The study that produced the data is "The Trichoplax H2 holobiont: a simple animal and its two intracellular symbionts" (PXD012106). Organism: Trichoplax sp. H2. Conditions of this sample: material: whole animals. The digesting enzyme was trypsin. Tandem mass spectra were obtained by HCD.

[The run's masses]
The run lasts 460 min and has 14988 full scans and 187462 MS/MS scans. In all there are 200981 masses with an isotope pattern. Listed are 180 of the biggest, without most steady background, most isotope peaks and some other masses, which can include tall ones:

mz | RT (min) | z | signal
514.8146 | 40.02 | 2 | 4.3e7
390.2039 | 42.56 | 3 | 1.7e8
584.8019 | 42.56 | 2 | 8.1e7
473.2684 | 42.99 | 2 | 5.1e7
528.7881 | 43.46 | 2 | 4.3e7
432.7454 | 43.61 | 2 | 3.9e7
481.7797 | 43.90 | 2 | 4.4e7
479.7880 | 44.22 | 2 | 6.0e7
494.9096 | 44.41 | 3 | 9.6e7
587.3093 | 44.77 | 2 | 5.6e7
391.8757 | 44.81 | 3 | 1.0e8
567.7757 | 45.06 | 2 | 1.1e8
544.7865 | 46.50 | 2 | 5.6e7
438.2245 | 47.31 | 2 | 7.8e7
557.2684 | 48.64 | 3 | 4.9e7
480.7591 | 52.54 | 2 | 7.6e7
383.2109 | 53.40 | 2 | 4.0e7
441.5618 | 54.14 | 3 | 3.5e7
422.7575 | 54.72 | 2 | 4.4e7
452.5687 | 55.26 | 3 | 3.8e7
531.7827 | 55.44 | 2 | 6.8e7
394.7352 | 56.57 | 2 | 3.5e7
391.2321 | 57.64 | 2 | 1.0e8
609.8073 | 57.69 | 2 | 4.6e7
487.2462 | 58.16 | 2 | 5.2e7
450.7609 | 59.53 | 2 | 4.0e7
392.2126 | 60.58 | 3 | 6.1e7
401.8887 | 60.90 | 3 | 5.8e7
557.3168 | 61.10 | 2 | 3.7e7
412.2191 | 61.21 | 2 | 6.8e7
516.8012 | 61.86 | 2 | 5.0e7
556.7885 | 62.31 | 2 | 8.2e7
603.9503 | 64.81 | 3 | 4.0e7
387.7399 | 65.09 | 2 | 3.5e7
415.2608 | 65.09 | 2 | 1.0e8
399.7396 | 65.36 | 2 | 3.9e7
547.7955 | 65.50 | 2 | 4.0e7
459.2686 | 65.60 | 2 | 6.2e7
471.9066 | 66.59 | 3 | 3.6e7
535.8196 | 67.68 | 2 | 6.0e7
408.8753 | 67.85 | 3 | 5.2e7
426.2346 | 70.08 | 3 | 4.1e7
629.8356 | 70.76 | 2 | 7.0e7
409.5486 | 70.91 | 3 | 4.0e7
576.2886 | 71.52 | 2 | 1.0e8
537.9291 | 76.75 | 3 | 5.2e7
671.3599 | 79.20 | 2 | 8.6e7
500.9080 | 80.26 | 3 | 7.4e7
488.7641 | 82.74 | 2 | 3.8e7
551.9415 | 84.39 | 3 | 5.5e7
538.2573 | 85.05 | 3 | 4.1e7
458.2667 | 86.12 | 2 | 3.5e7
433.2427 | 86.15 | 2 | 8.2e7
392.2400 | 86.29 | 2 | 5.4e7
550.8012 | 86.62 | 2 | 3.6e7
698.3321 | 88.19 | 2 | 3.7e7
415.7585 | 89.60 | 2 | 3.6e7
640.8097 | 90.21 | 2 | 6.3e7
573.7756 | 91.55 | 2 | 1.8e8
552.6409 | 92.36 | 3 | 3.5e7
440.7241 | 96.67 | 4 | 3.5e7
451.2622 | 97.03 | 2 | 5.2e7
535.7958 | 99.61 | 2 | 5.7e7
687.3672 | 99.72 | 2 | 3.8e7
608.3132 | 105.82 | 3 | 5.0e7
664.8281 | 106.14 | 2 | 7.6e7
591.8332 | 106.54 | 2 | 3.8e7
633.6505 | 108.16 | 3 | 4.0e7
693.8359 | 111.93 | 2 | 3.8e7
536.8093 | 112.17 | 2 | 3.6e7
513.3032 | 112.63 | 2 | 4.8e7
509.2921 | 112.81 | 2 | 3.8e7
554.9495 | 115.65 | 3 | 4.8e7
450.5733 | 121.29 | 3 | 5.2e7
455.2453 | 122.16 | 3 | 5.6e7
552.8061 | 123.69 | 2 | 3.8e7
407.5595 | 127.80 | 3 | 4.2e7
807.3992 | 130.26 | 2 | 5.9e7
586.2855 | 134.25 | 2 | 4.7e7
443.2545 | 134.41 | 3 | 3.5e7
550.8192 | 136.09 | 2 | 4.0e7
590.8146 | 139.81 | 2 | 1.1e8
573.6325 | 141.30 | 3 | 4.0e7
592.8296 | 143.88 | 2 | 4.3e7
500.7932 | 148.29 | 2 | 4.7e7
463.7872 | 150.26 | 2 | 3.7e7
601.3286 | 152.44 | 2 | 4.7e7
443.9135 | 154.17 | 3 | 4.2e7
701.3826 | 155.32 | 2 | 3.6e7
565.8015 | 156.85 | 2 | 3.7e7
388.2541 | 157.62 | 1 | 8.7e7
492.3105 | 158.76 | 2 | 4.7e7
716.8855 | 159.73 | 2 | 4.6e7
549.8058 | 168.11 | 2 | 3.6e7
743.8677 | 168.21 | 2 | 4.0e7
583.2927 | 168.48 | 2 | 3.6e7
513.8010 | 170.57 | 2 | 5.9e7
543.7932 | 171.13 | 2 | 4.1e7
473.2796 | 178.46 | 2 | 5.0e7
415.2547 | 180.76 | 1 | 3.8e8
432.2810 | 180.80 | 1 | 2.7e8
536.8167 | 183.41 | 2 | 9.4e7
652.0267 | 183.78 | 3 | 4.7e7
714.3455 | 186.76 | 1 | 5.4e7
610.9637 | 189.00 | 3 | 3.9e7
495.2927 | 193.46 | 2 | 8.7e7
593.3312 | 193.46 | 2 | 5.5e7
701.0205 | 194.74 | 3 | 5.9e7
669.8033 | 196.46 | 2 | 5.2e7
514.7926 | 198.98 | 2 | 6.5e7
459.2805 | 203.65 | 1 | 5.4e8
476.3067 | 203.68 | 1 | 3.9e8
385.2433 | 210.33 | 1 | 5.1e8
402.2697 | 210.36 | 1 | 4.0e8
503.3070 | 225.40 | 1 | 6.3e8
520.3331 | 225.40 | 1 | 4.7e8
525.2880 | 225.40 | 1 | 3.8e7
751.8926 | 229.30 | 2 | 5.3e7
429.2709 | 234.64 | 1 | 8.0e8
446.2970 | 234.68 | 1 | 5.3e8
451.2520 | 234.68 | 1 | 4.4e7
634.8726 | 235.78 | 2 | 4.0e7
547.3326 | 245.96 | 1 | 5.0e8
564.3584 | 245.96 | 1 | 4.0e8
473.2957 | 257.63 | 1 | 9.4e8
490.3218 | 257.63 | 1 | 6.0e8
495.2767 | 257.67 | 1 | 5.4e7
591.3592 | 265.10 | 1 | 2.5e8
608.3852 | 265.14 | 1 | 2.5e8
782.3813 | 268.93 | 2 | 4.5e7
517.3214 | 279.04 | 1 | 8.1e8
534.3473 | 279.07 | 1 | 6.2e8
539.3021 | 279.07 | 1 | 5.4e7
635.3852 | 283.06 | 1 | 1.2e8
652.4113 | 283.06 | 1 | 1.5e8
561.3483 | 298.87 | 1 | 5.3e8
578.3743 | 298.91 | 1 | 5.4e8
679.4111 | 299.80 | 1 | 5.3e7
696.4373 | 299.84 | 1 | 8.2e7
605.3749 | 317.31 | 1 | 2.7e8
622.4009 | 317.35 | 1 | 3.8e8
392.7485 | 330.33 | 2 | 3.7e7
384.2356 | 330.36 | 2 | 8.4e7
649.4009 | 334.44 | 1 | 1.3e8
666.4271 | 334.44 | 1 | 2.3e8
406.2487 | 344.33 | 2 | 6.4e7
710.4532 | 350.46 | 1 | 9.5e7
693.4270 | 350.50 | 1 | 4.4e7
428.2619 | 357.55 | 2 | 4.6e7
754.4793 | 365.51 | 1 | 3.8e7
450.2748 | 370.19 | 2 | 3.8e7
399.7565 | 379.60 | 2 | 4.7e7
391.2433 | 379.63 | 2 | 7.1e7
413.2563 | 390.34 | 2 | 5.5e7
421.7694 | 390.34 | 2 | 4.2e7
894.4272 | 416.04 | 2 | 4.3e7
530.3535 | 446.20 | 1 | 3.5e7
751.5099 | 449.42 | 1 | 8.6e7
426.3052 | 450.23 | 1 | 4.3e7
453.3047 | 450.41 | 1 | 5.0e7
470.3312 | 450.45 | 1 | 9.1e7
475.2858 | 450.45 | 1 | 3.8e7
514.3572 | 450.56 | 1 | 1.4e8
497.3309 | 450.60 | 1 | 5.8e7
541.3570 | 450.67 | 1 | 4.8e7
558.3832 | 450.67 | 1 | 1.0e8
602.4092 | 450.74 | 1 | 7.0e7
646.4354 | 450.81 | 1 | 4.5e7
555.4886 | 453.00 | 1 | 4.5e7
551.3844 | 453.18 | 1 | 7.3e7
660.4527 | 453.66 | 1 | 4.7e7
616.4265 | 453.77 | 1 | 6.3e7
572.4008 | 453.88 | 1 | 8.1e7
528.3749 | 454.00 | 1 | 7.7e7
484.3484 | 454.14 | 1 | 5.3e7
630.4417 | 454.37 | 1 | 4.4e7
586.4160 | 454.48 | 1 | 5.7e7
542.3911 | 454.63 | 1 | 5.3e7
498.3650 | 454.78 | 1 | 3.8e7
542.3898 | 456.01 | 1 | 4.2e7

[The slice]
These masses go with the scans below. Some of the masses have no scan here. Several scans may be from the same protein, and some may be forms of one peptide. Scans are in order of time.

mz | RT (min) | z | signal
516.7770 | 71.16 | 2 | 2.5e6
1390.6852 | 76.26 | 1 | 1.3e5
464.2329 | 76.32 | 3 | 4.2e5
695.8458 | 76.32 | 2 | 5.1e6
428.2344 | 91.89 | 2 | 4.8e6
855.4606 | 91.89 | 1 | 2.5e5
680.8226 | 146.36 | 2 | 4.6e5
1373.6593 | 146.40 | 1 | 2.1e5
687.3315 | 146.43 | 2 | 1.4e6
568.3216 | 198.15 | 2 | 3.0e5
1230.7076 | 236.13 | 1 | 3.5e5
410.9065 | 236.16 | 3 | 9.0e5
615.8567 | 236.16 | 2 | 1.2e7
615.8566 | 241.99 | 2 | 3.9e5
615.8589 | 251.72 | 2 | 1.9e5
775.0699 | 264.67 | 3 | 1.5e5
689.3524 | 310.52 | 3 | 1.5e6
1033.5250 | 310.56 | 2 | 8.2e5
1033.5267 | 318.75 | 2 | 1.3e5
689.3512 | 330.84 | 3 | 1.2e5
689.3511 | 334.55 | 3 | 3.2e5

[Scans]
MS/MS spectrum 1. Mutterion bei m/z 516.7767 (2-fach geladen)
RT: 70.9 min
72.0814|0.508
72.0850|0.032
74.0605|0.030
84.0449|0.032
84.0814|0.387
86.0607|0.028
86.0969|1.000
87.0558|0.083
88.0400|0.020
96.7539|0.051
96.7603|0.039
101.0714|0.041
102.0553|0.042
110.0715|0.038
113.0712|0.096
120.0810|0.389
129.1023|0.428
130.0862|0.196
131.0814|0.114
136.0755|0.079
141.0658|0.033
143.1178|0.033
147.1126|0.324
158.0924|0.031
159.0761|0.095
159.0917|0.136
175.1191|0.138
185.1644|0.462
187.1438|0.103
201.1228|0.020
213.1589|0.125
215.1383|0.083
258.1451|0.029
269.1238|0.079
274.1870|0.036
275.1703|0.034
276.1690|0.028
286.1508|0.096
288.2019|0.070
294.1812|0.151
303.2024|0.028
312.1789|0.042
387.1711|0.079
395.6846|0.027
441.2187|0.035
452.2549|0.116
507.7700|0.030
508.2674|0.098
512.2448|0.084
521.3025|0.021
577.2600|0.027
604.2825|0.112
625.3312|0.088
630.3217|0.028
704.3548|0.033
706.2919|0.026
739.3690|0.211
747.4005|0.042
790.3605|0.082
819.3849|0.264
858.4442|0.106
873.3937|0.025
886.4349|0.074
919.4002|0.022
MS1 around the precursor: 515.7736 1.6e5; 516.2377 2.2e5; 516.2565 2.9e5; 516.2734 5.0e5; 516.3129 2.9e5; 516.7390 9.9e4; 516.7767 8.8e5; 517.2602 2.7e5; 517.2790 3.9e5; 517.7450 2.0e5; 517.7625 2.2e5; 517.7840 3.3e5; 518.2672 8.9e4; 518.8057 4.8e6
Possible identities:
  ERPELNFK (0.99)
Protein: Glycosyl hydrolase family 13 catalytic domain-containing protein (TRIADDRAFT_51166, B3SCR2, Trichoplax adhaerens)
Fragment matches: 84.04 -> imm E-H2O; 84.08 -> imm K-NH3; 86.10 -> imm L/I; 87.06 -> imm N; 102.06 -> a1; 120.08 -> imm F; 129.10 -> y1-H2O; 130.09 -> y1-NH3; 147.11 -> y1; 269.12 -> b2-NH3; 276.17 -> y2-H2O; 286.15 -> b2; 294.18 -> y2; 452.25 -> y7^2; 507.77 -> parent-H2O^2; 508.27 -> parent-NH3^2; 512.24 -> b4; 521.30 -> y4; 625.33 -> b5; 739.37 -> b6; 747.40 -> y6; 858.44 -> a7; 886.43 -> b7

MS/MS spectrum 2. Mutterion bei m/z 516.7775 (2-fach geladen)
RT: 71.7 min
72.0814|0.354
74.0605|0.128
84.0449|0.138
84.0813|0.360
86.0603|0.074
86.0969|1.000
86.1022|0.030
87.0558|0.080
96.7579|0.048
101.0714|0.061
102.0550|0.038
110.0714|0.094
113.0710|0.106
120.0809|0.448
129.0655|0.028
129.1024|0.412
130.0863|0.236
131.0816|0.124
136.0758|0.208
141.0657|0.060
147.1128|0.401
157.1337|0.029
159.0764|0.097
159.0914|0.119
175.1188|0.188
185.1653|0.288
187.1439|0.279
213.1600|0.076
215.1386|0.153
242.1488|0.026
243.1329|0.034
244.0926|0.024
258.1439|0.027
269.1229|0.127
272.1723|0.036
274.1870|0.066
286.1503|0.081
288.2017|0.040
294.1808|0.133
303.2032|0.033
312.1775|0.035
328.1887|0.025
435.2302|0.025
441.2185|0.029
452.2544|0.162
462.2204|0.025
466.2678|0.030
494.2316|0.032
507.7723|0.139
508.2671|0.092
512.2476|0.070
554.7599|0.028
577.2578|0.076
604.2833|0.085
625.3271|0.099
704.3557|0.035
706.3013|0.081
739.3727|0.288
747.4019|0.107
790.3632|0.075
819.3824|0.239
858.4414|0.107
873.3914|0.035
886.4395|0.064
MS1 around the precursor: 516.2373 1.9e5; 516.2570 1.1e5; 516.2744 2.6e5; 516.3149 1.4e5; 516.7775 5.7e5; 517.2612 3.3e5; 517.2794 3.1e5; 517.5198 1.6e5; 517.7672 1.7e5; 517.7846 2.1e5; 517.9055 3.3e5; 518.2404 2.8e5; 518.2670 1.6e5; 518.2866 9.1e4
Same precursor as scan 1. Recurring here: scan 1's b4, b5, b6, b7, y1, y2, y6 and y7^2.
Possible identities:
  ERPELNFK (0.99)
Protein: Glycosyl hydrolase family 13 catalytic domain-containing protein (TRIADDRAFT_51166, B3SCR2, Trichoplax adhaerens)
Fragment matches: 84.04 -> imm E-H2O; 84.08 -> imm K-NH3; 86.10 -> imm L/I; 87.06 -> imm N; 102.06 -> a1; 120.08 -> imm F; 129.10 -> y1-H2O; 130.09 -> y1-NH3; 147.11 -> y1; 215.14 -> internal EL-CO; 243.13 -> internal EL; 269.12 -> b2-NH3; 286.15 -> b2; 294.18 -> y2; 452.25 -> y7^2; 494.23 -> b4-H2O; 507.77 -> parent-H2O^2; 508.27 -> parent-NH3^2; 512.25 -> b4; 625.33 -> b5; 739.37 -> b6; 747.40 -> y6; 858.44 -> a7; 886.44 -> b7

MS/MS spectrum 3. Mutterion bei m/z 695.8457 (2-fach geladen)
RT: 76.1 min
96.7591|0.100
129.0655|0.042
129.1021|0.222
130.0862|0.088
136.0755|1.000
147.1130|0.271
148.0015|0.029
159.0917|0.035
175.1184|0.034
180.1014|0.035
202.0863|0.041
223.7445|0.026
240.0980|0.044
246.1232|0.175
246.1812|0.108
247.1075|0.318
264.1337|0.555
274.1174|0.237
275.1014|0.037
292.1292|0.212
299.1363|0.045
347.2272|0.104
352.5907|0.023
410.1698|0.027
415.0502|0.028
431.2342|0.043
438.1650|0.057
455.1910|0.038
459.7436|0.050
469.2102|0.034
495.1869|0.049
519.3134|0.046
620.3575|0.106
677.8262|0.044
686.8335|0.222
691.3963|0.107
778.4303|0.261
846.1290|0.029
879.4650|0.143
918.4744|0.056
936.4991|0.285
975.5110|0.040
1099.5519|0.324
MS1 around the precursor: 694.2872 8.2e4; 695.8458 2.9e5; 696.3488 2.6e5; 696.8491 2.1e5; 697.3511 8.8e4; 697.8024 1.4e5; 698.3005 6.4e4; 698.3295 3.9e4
Possible identities:
  QYYGTSATTATVK (0.99)
Protein: Glycosyl hydrolase family 13 catalytic domain-containing protein (TRIADDRAFT_51166, B3SCR2, Trichoplax adhaerens)
Fragment matches: 129.10 -> y1-H2O; 130.09 -> y1-NH3; 136.08 -> imm Y; 147.11 -> y1; 246.18 -> y2; 264.13 -> a2; 274.12 -> b2-H2O; 275.10 -> b2-NH3; 292.13 -> b2; 347.23 -> y3; 431.23 -> y9-H2O^2; 438.17 -> b3-NH3; 455.19 -> b3; 459.74 -> y10-H2O^2; 495.19 -> b4-NH3; 519.31 -> y5; 620.36 -> y6; 686.83 -> parent-H2O^2; 691.40 -> y7; 778.43 -> y8; 936.50 -> y10; 1099.55 -> y11

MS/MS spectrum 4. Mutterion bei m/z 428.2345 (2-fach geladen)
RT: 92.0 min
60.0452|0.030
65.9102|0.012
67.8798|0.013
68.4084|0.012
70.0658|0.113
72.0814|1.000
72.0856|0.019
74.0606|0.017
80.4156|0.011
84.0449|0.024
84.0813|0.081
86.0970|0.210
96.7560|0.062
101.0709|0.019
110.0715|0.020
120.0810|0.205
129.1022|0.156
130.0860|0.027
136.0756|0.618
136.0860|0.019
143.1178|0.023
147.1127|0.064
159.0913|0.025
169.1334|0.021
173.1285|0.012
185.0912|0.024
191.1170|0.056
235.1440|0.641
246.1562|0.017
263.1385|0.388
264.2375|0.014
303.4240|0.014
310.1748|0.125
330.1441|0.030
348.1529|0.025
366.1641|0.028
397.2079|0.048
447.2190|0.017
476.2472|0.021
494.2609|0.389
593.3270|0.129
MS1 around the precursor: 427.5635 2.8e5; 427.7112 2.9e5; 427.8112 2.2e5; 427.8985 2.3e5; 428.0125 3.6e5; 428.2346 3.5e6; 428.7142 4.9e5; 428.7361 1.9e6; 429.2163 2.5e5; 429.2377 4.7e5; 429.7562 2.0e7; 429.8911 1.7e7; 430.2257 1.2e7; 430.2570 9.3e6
Possible identities:
  VYVPSYK (0.99)
Protein: Glycosyl hydrolase family 13 catalytic domain-containing protein (TRIADDRAFT_51166, B3SCR2, Trichoplax adhaerens)
Fragment matches: 60.05 -> imm S; 70.07 -> imm P; 72.08 -> imm V; 84.08 -> imm K-NH3; 129.10 -> y1-H2O; 130.09 -> y1-NH3; 136.08 -> imm Y; 147.11 -> y1; 185.09 -> internal PS; 235.14 -> a2; 263.14 -> b2; 310.17 -> y2; 330.14 -> internal PSY-H2O; 348.15 -> internal PSY; 397.21 -> y3; 476.25 -> y4-H2O; 494.26 -> y4; 593.33 -> y5

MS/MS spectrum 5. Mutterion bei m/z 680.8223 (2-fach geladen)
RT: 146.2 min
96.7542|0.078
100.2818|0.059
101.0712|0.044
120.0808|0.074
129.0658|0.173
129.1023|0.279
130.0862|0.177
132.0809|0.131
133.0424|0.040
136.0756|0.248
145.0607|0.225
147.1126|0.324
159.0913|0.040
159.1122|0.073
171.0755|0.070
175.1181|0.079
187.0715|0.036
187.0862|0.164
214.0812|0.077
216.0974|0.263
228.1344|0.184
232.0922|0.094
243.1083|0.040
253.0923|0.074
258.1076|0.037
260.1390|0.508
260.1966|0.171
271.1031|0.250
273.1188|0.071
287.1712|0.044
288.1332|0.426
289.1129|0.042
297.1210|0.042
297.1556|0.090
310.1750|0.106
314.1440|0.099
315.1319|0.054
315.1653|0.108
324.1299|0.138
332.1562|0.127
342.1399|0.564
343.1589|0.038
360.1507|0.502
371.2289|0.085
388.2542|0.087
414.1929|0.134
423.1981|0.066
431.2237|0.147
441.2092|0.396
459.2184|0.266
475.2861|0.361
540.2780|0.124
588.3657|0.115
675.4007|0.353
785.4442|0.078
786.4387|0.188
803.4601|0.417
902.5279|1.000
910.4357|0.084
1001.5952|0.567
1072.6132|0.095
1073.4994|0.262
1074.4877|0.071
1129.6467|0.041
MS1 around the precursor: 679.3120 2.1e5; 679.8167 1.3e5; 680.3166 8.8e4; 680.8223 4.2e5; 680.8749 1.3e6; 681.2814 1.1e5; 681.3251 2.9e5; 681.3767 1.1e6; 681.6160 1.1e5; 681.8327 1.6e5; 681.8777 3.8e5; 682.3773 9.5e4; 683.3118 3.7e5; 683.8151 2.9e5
Possible identities:
  TWYQQNVMYK (0.99)
Protein: Glycosyl hydrolase family 13 catalytic domain-containing protein (TRIADDRAFT_51166, B3SCR2, Trichoplax adhaerens)
Fragment matches: 101.07 -> imm Q; 129.10 -> y1-H2O; 130.09 -> y1-NH3; 136.08 -> imm Y; 147.11 -> y1; 159.09 -> imm W; 260.14 -> a2; 288.13 -> b2; 310.18 -> y2; 423.20 -> a3; 441.21 -> y3; 540.28 -> y4; 910.44 -> y7; 1073.50 -> y8
Probable second peptide in the scan: SGSGAVVQSISQLK (2+, m/z 680.87): 145.06 -> b2; 232.09 -> b3; 260.20 -> y2; 289.11 -> b4; 360.15 -> b5; 388.25 -> y3; 459.22 -> b6; 475.29 -> y4; 588.37 -> y5; 675.40 -> y6; 803.46 -> y7; 902.53 -> y8; 1001.60 -> y9; 1129.65 -> y11

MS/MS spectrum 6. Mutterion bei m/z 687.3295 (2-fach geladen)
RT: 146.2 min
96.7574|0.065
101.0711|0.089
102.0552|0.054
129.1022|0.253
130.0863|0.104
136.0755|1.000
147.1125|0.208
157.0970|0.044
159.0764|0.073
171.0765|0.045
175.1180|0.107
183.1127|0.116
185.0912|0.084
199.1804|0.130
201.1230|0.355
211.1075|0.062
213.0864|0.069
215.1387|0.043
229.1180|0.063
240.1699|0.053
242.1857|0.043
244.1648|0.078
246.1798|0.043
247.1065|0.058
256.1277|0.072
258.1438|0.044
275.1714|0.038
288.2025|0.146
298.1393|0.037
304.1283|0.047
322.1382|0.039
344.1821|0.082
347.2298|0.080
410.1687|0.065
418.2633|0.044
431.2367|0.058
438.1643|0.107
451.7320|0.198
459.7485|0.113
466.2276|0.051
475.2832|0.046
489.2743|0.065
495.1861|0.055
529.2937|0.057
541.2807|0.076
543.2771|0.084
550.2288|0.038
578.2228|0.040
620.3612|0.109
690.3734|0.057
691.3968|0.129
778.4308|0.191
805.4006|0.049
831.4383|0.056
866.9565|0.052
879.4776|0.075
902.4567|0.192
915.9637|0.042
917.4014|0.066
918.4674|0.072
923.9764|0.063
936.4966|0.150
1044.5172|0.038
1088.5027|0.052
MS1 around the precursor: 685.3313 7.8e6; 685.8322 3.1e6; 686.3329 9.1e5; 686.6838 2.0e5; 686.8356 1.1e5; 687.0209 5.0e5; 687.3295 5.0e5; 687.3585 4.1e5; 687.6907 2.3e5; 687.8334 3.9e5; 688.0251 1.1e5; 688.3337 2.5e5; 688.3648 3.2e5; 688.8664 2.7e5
Relative to scan 3, this peptide measures about 17.03 Da lighter. Shared peaks include that scan's y1, y2, y3, y6, y7, y8 and y10. Shifted by that mass: scan 3's b3 to 438.16.
Possible identities:
  (pyro)-QYYGTSATTATVK (0.99)
Protein: Glycosyl hydrolase family 13 catalytic domain-containing protein (TRIADDRAFT_51166, B3SCR2, Trichoplax adhaerens)
Fragment matches: 101.07 -> imm Q; 129.10 -> y1-H2O; 130.09 -> y1-NH3; 136.08 -> imm Y; 147.11 -> y1; 159.08 -> internal GT; 183.11 -> internal TV-H2O; 201.12 -> internal TV; 246.18 -> y2; 247.11 -> a2; 304.13 -> internal YGT-H2O; 322.14 -> internal YGT; 347.23 -> y3; 410.17 -> a3; 418.26 -> y4; 431.24 -> y9-H2O^2; 438.16 -> b3; 459.75 -> y10-H2O^2; 495.19 -> b4; 541.28 -> y11-H2O^2; 578.22 -> b5-H2O; 620.36 -> y6; 691.40 -> y7; 778.43 -> y8; 879.48 -> y9; 936.50 -> y10

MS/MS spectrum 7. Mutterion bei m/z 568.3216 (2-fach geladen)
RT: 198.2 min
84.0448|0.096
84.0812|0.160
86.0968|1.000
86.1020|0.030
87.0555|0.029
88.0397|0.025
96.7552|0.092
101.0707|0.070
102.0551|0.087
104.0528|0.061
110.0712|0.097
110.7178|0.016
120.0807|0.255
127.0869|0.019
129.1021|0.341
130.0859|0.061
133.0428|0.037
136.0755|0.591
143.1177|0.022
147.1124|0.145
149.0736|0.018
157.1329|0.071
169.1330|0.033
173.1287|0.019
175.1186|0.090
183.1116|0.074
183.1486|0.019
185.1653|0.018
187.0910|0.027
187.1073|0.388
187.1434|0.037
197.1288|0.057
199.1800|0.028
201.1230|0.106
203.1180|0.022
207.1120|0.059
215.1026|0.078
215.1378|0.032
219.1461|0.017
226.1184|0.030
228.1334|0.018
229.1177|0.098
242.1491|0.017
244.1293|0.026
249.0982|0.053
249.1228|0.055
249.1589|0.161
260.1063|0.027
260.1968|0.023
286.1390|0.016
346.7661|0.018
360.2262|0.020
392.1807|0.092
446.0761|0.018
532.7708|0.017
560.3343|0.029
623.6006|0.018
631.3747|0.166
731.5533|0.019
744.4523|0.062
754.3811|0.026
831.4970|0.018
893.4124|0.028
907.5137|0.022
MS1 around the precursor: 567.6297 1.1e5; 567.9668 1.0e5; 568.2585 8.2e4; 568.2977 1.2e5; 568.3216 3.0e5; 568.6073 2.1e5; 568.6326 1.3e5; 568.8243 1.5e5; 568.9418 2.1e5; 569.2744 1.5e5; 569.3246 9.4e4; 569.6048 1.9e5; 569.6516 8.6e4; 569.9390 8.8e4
Possible identities:
  LDYIASLNVK (0.99)
Protein: Glycosyl hydrolase family 13 catalytic domain-containing protein (TRIADDRAFT_51166, B3SCR2, Trichoplax adhaerens)
Fragment matches: 84.08 -> imm K-NH3; 86.10 -> imm L/I; 87.06 -> imm N; 88.04 -> imm D; 129.10 -> y1-H2O; 130.09 -> y1-NH3; 136.08 -> imm Y; 147.11 -> y1; 201.12 -> a2; 228.13 -> internal LN; 229.12 -> b2; 360.23 -> y3; 392.18 -> b3; 560.33 -> y5; 631.37 -> y6; 744.45 -> y7; 907.51 -> y8

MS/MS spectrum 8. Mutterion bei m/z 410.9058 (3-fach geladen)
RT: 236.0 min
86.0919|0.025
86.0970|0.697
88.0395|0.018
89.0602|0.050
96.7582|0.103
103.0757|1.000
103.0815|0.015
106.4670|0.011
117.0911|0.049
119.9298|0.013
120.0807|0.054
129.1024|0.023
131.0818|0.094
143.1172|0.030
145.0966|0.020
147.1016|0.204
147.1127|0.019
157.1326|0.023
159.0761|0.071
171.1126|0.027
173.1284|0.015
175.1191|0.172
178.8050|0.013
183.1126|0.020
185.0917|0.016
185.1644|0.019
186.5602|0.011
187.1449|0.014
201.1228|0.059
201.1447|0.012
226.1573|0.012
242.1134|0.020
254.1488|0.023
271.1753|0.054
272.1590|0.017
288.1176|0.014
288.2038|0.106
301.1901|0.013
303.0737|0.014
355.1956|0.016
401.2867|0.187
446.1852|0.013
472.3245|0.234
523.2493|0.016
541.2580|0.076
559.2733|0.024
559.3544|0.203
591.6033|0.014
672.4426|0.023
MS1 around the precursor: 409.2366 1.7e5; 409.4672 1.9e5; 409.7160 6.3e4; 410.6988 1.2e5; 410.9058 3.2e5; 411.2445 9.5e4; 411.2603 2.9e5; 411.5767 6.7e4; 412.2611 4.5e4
Possible identities:
  LGTTADLSALIR (0.99)
Protein: Glycosyl hydrolase family 13 catalytic domain-containing protein (TRIADDRAFT_51166, B3SCR2, Trichoplax adhaerens)
Fragment matches: 86.10 -> imm L/I; 88.04 -> imm D; 131.08 -> internal GT-CO; 143.12 -> a2; 159.08 -> internal GT; 171.11 -> b2; 173.13 -> internal LS-CO; 175.12 -> y1; 183.11 -> internal LS-H2O; 201.12 -> internal LS; 201.14 -> y3^2; 254.15 -> b3-H2O; 271.18 -> y2-NH3; 272.16 -> b3; 288.12 -> internal TAD; 288.20 -> y2; 355.20 -> b4-H2O; 401.29 -> y3; 472.32 -> y4; 541.26 -> b6-H2O; 559.27 -> b6; 559.35 -> y5; 672.44 -> y6

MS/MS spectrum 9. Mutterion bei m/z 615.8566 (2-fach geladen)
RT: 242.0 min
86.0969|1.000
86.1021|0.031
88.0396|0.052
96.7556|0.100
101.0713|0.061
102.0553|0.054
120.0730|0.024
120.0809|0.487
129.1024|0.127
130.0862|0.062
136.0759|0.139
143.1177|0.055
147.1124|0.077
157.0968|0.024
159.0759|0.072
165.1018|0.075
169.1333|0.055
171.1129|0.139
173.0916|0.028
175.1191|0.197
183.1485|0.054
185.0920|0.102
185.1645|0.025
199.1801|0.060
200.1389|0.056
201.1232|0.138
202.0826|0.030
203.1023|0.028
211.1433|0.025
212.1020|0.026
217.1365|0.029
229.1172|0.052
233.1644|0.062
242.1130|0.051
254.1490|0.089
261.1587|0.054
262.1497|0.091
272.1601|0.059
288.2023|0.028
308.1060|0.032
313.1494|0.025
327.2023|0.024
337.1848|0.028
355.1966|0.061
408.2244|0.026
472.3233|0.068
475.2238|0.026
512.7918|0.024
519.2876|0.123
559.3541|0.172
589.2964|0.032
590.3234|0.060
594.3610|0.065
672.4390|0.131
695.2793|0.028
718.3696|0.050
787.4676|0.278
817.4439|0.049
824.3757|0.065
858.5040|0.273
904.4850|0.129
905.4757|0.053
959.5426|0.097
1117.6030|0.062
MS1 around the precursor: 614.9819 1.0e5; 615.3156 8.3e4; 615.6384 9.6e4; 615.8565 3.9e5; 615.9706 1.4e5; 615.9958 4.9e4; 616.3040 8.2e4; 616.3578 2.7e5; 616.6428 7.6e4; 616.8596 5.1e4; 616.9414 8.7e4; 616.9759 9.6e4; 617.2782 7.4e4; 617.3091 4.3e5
Same neutral mass as scan 8, in a different charge state, but 6 min later. Recurring here: that scan's b2, b3, y1, y2, y4, y5 and y6.
Possible identities:
  LGTTADLSALIR (0.99)
Protein: Glycosyl hydrolase family 13 catalytic domain-containing protein (TRIADDRAFT_51166, B3SCR2, Trichoplax adhaerens)
Fragment matches: 86.10 -> imm L/I; 88.04 -> imm D; 143.12 -> a2; 159.08 -> internal GT; 171.11 -> b2; 173.09 -> internal TA; 175.12 -> y1; 185.09 -> internal TT-H2O; 201.12 -> internal LS; 203.10 -> internal TT; 229.12 -> internal DL; 254.15 -> b3-H2O; 272.16 -> b3; 288.20 -> y2; 355.20 -> b4-H2O; 472.32 -> y4; 559.35 -> y5; 672.44 -> y6; 787.47 -> y7; 858.50 -> y8; 959.54 -> y9

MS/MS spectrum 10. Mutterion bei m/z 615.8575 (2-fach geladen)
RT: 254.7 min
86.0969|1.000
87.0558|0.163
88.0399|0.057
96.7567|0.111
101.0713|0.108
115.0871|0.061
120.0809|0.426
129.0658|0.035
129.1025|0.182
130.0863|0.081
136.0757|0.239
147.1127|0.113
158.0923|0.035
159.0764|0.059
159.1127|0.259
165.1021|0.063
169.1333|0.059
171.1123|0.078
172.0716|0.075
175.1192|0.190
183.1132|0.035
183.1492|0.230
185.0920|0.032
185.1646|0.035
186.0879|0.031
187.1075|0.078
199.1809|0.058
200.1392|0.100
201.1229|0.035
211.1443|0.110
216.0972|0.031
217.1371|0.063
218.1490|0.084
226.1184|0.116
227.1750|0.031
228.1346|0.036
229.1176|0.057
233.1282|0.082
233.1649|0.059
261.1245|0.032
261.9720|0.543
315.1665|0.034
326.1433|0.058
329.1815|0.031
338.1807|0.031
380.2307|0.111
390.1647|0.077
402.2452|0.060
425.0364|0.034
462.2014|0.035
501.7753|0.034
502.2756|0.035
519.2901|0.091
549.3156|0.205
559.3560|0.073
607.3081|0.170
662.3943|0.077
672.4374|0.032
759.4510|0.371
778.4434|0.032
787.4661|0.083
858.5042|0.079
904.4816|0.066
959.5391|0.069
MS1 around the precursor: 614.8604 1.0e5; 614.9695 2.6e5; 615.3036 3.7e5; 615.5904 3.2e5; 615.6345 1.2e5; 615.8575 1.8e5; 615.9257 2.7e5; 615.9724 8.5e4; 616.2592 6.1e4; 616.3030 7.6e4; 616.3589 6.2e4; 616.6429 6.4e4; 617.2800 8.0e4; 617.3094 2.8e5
The same precursor as scan 9, but 13 min later. Shared peaks include scan 9's b2, y1, y5, y6, y7 and y8.
Possible identities:
  LGTTADLSALIR (0.99)
Protein: Glycosyl hydrolase family 13 catalytic domain-containing protein (TRIADDRAFT_51166, B3SCR2, Trichoplax adhaerens)
Fragment matches: 86.10 -> imm L/I; 88.04 -> imm D; 158.09 -> y1-NH3; 171.11 -> b2; 175.12 -> y1; 559.36 -> y5; 672.44 -> y6; 787.47 -> y7; 858.50 -> y8

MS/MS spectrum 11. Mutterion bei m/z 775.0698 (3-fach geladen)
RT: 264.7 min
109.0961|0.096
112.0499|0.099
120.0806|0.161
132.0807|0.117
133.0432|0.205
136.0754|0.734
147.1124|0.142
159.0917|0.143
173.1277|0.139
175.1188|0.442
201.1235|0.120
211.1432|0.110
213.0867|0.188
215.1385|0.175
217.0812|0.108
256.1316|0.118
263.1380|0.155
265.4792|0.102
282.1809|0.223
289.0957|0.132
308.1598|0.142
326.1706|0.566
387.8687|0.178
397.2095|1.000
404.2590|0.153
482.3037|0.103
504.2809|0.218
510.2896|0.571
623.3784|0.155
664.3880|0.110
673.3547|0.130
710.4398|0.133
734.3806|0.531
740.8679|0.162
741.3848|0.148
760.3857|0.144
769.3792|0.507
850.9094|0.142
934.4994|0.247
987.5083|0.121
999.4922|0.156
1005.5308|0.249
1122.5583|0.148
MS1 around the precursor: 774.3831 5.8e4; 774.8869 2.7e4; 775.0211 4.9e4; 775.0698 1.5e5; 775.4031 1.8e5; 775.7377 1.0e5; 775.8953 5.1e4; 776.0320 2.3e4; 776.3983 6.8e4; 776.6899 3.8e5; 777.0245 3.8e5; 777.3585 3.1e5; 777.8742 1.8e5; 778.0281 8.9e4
Possible identities:
  DPLALLYGPTNYATVSQDKTR (0.99)
Protein: Glycosyl hydrolase family 13 catalytic domain-containing protein (TRIADDRAFT_51166, B3SCR2, Trichoplax adhaerens)
Fragment matches: 136.08 -> imm Y; 173.13 -> internal TV-CO; 175.12 -> y1; 201.12 -> internal TV; 211.14 -> internal PL; 213.09 -> b2; 282.18 -> internal PLA; 308.16 -> b3-H2O; 326.17 -> b3; 397.21 -> b4; 404.26 -> y3; 510.29 -> b5; 623.38 -> b6; 734.38 -> y6; 740.87 -> y13^2; 760.39 -> y14-H2O^2; 769.38 -> y14^2; 850.91 -> y15^2; 934.50 -> y8; 987.51 -> y9-H2O; 1005.53 -> y9

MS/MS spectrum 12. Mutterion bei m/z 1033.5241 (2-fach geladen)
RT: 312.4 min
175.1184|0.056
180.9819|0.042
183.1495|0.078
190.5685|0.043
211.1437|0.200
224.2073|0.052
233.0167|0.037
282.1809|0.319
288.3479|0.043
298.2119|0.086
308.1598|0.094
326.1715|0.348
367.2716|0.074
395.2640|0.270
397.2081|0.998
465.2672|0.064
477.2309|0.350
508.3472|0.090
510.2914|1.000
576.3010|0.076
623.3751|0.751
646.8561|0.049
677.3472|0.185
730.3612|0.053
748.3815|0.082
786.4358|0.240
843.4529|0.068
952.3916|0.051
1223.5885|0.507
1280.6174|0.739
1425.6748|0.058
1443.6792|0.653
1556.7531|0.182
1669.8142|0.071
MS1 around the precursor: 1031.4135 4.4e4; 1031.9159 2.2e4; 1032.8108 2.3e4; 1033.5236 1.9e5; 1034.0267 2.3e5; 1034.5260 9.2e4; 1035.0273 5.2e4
Compared with scan 11, this peptide measures about 257.15 Da lighter. The peaks in common include scan 11's b3, b4, b5 and b6. Moved by the same mass: scan 11's y6 to 477.23 (y4 here), y8 to 677.35 (y6 here), y9 to 748.38 (y7 here).
Possible identities:
  DPLALLYGPTNYATVSQDK (0.99)
Protein: Glycosyl hydrolase family 13 catalytic domain-containing protein (TRIADDRAFT_51166, B3SCR2, Trichoplax adhaerens)
Fragment matches: 183.15 -> internal PL-CO; 211.14 -> internal PL; 282.18 -> internal PLA; 298.21 -> internal LAL; 308.16 -> b3-H2O; 326.17 -> b3; 395.26 -> internal PLAL; 397.21 -> b4; 477.23 -> y4; 508.35 -> internal PLALL; 510.29 -> b5; 576.30 -> y5; 623.38 -> b6; 677.35 -> y6; 730.36 -> y7-H2O; 748.38 -> y7; 786.44 -> b7; 843.45 -> b8; 1223.59 -> y11; 1280.62 -> y12; 1425.67 -> y13-H2O; 1443.68 -> y13; 1556.75 -> y14; 1669.81 -> y15

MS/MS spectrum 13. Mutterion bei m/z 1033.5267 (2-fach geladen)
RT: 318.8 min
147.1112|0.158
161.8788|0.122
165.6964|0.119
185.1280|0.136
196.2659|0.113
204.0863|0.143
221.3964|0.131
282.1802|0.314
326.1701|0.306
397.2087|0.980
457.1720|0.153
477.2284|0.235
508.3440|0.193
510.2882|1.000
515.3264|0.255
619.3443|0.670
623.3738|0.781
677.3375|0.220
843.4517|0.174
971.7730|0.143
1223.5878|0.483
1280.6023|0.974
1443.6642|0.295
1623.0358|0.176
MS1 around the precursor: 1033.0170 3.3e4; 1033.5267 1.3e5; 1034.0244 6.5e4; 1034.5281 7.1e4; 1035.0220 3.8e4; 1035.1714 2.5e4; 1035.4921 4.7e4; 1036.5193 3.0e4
Same precursor as scan 12, but 6 min later. Recurring here: scan 12's b5, b6, b8, y4, y6, y11, y12 and y13.
Possible identities:
  DPLALLYGPTNYATVSQDK (0.99)
Protein: Glycosyl hydrolase family 13 catalytic domain-containing protein (TRIADDRAFT_51166, B3SCR2, Trichoplax adhaerens)
Fragment matches: 147.11 -> y1; 185.13 -> internal LA; 282.18 -> internal PLA; 326.17 -> b3; 397.21 -> b4; 477.23 -> y4; 508.34 -> internal PLALL; 510.29 -> b5; 623.37 -> b6; 677.34 -> y6; 843.45 -> b8; 1223.59 -> y11; 1280.60 -> y12; 1443.66 -> y13

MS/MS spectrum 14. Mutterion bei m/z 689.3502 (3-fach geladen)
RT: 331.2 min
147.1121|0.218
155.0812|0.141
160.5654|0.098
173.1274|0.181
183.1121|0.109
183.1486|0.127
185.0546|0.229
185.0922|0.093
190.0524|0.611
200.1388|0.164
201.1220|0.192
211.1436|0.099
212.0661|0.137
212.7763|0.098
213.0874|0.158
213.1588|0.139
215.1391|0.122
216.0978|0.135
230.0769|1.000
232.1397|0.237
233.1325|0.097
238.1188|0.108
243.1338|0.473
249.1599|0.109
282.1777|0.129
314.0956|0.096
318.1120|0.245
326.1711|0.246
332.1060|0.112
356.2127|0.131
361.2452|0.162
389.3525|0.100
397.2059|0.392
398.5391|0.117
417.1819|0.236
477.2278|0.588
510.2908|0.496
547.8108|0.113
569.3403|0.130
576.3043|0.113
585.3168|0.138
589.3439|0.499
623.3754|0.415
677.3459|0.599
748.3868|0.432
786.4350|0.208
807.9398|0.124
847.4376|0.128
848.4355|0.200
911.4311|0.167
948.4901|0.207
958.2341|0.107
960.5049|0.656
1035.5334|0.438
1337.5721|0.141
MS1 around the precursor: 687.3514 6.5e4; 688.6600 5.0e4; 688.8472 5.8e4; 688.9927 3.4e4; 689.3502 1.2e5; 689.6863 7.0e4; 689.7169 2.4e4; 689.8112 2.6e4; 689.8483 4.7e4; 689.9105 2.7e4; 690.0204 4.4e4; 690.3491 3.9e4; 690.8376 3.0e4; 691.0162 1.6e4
The same neutral mass as scan 12, in a different charge state, but 19 min later. Shared peaks include that scan's b4, b5, b6, b7, y4, y5, y6 and y7.
Possible identities:
  DPLALLYGPTNYATVSQDK (0.99)
Protein: Glycosyl hydrolase family 13 catalytic domain-containing protein (TRIADDRAFT_51166, B3SCR2, Trichoplax adhaerens)
Fragment matches: 147.11 -> y1; 185.09 -> a2; 213.09 -> b2; 326.17 -> b3; 397.21 -> b4; 477.23 -> y4; 510.29 -> b5; 576.30 -> y5; 623.38 -> b6; 677.35 -> y6; 748.39 -> y7; 786.44 -> b7; 911.43 -> y8

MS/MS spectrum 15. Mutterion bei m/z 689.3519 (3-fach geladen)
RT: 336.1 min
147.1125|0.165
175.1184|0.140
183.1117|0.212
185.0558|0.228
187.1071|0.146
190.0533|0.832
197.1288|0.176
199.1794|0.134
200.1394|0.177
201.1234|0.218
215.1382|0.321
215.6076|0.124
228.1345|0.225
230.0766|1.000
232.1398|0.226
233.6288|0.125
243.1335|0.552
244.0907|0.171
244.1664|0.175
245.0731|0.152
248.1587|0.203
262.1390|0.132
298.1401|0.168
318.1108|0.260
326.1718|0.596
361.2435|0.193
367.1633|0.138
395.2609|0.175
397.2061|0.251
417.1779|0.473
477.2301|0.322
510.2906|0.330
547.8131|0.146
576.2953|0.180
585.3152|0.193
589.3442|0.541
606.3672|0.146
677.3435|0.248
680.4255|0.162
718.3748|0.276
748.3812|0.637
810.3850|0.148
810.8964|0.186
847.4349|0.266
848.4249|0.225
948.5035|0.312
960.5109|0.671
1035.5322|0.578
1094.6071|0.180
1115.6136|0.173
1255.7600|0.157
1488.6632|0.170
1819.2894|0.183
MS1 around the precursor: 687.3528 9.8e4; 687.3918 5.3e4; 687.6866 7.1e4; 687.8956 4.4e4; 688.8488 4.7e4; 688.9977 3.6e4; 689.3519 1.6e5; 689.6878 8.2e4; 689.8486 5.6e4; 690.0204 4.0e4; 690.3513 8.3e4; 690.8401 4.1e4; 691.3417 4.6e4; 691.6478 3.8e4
Same neutral mass as scan 12, in a different charge state, but 24 min later. The peaks in common include scan 12's b3, b4, b5, y4, y5, y6 and y7.
Possible identities:
  DPLALLYGPTNYATVSQDK (0.99)
Protein: Glycosyl hydrolase family 13 catalytic domain-containing protein (TRIADDRAFT_51166, B3SCR2, Trichoplax adhaerens)
Fragment matches: 147.11 -> y1; 262.14 -> y2; 326.17 -> b3; 397.21 -> b4; 477.23 -> y4; 510.29 -> b5; 576.30 -> y5; 677.34 -> y6; 748.38 -> y7

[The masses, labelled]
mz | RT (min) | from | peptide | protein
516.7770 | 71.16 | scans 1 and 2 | ERPELNFK | Glycosyl hydrolase family 13 catalytic domain-containing protein (B3SCR2)
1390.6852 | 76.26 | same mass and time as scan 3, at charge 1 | QYYGTSATTATVK | Glycosyl hydrolase family 13 catalytic domain-containing protein (B3SCR2)
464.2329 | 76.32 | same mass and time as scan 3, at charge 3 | QYYGTSATTATVK | Glycosyl hydrolase family 13 catalytic domain-containing protein (B3SCR2)
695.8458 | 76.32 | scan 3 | QYYGTSATTATVK | Glycosyl hydrolase family 13 catalytic domain-containing protein (B3SCR2)
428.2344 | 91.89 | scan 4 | VYVPSYK | Glycosyl hydrolase family 13 catalytic domain-containing protein (B3SCR2)
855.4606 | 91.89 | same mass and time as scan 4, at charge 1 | VYVPSYK | Glycosyl hydrolase family 13 catalytic domain-containing protein (B3SCR2)
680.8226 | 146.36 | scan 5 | TWYQQNVMYK | Glycosyl hydrolase family 13 catalytic domain-containing protein (B3SCR2)
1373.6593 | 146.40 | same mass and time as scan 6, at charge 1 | (pyro)-QYYGTSATTATVK | Glycosyl hydrolase family 13 catalytic domain-containing protein (B3SCR2)
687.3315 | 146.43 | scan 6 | (pyro)-QYYGTSATTATVK | Glycosyl hydrolase family 13 catalytic domain-containing protein (B3SCR2)
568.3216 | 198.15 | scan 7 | LDYIASLNVK | Glycosyl hydrolase family 13 catalytic domain-containing protein (B3SCR2)
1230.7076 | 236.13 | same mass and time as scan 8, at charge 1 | LGTTADLSALIR | Glycosyl hydrolase family 13 catalytic domain-containing protein (B3SCR2)
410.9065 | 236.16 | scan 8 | LGTTADLSALIR | Glycosyl hydrolase family 13 catalytic domain-containing protein (B3SCR2)
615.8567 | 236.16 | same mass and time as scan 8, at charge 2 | LGTTADLSALIR | Glycosyl hydrolase family 13 catalytic domain-containing protein (B3SCR2)
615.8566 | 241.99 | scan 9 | LGTTADLSALIR | Glycosyl hydrolase family 13 catalytic domain-containing protein (B3SCR2)
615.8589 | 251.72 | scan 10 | LGTTADLSALIR | Glycosyl hydrolase family 13 catalytic domain-containing protein (B3SCR2)
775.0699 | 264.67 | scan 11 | DPLALLYGPTNYATVSQDKTR | Glycosyl hydrolase family 13 catalytic domain-containing protein (B3SCR2)
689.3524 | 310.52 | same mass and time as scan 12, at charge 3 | DPLALLYGPTNYATVSQDK | Glycosyl hydrolase family 13 catalytic domain-containing protein (B3SCR2)
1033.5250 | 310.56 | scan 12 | DPLALLYGPTNYATVSQDK | Glycosyl hydrolase family 13 catalytic domain-containing protein (B3SCR2)
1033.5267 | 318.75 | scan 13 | DPLALLYGPTNYATVSQDK | Glycosyl hydrolase family 13 catalytic domain-containing protein (B3SCR2)
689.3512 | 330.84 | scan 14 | DPLALLYGPTNYATVSQDK | Glycosyl hydrolase family 13 catalytic domain-containing protein (B3SCR2)
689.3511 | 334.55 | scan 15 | DPLALLYGPTNYATVSQDK | Glycosyl hydrolase family 13 catalytic domain-containing protein (B3SCR2)

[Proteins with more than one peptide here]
- Scans 1, 2, 3, 4, 5, 6, 7, 8, 9, 10, 11, 12, 13, 14 and 15: 8 peptides of Glycosyl hydrolase family 13 catalytic domain-containing protein (TRIADDRAFT_51166, B3SCR2, Trichoplax adhaerens). These scans cover residues 10-26, 43-52, 83-94, 176-183, 356-376 and 480-492 of its 502 residues.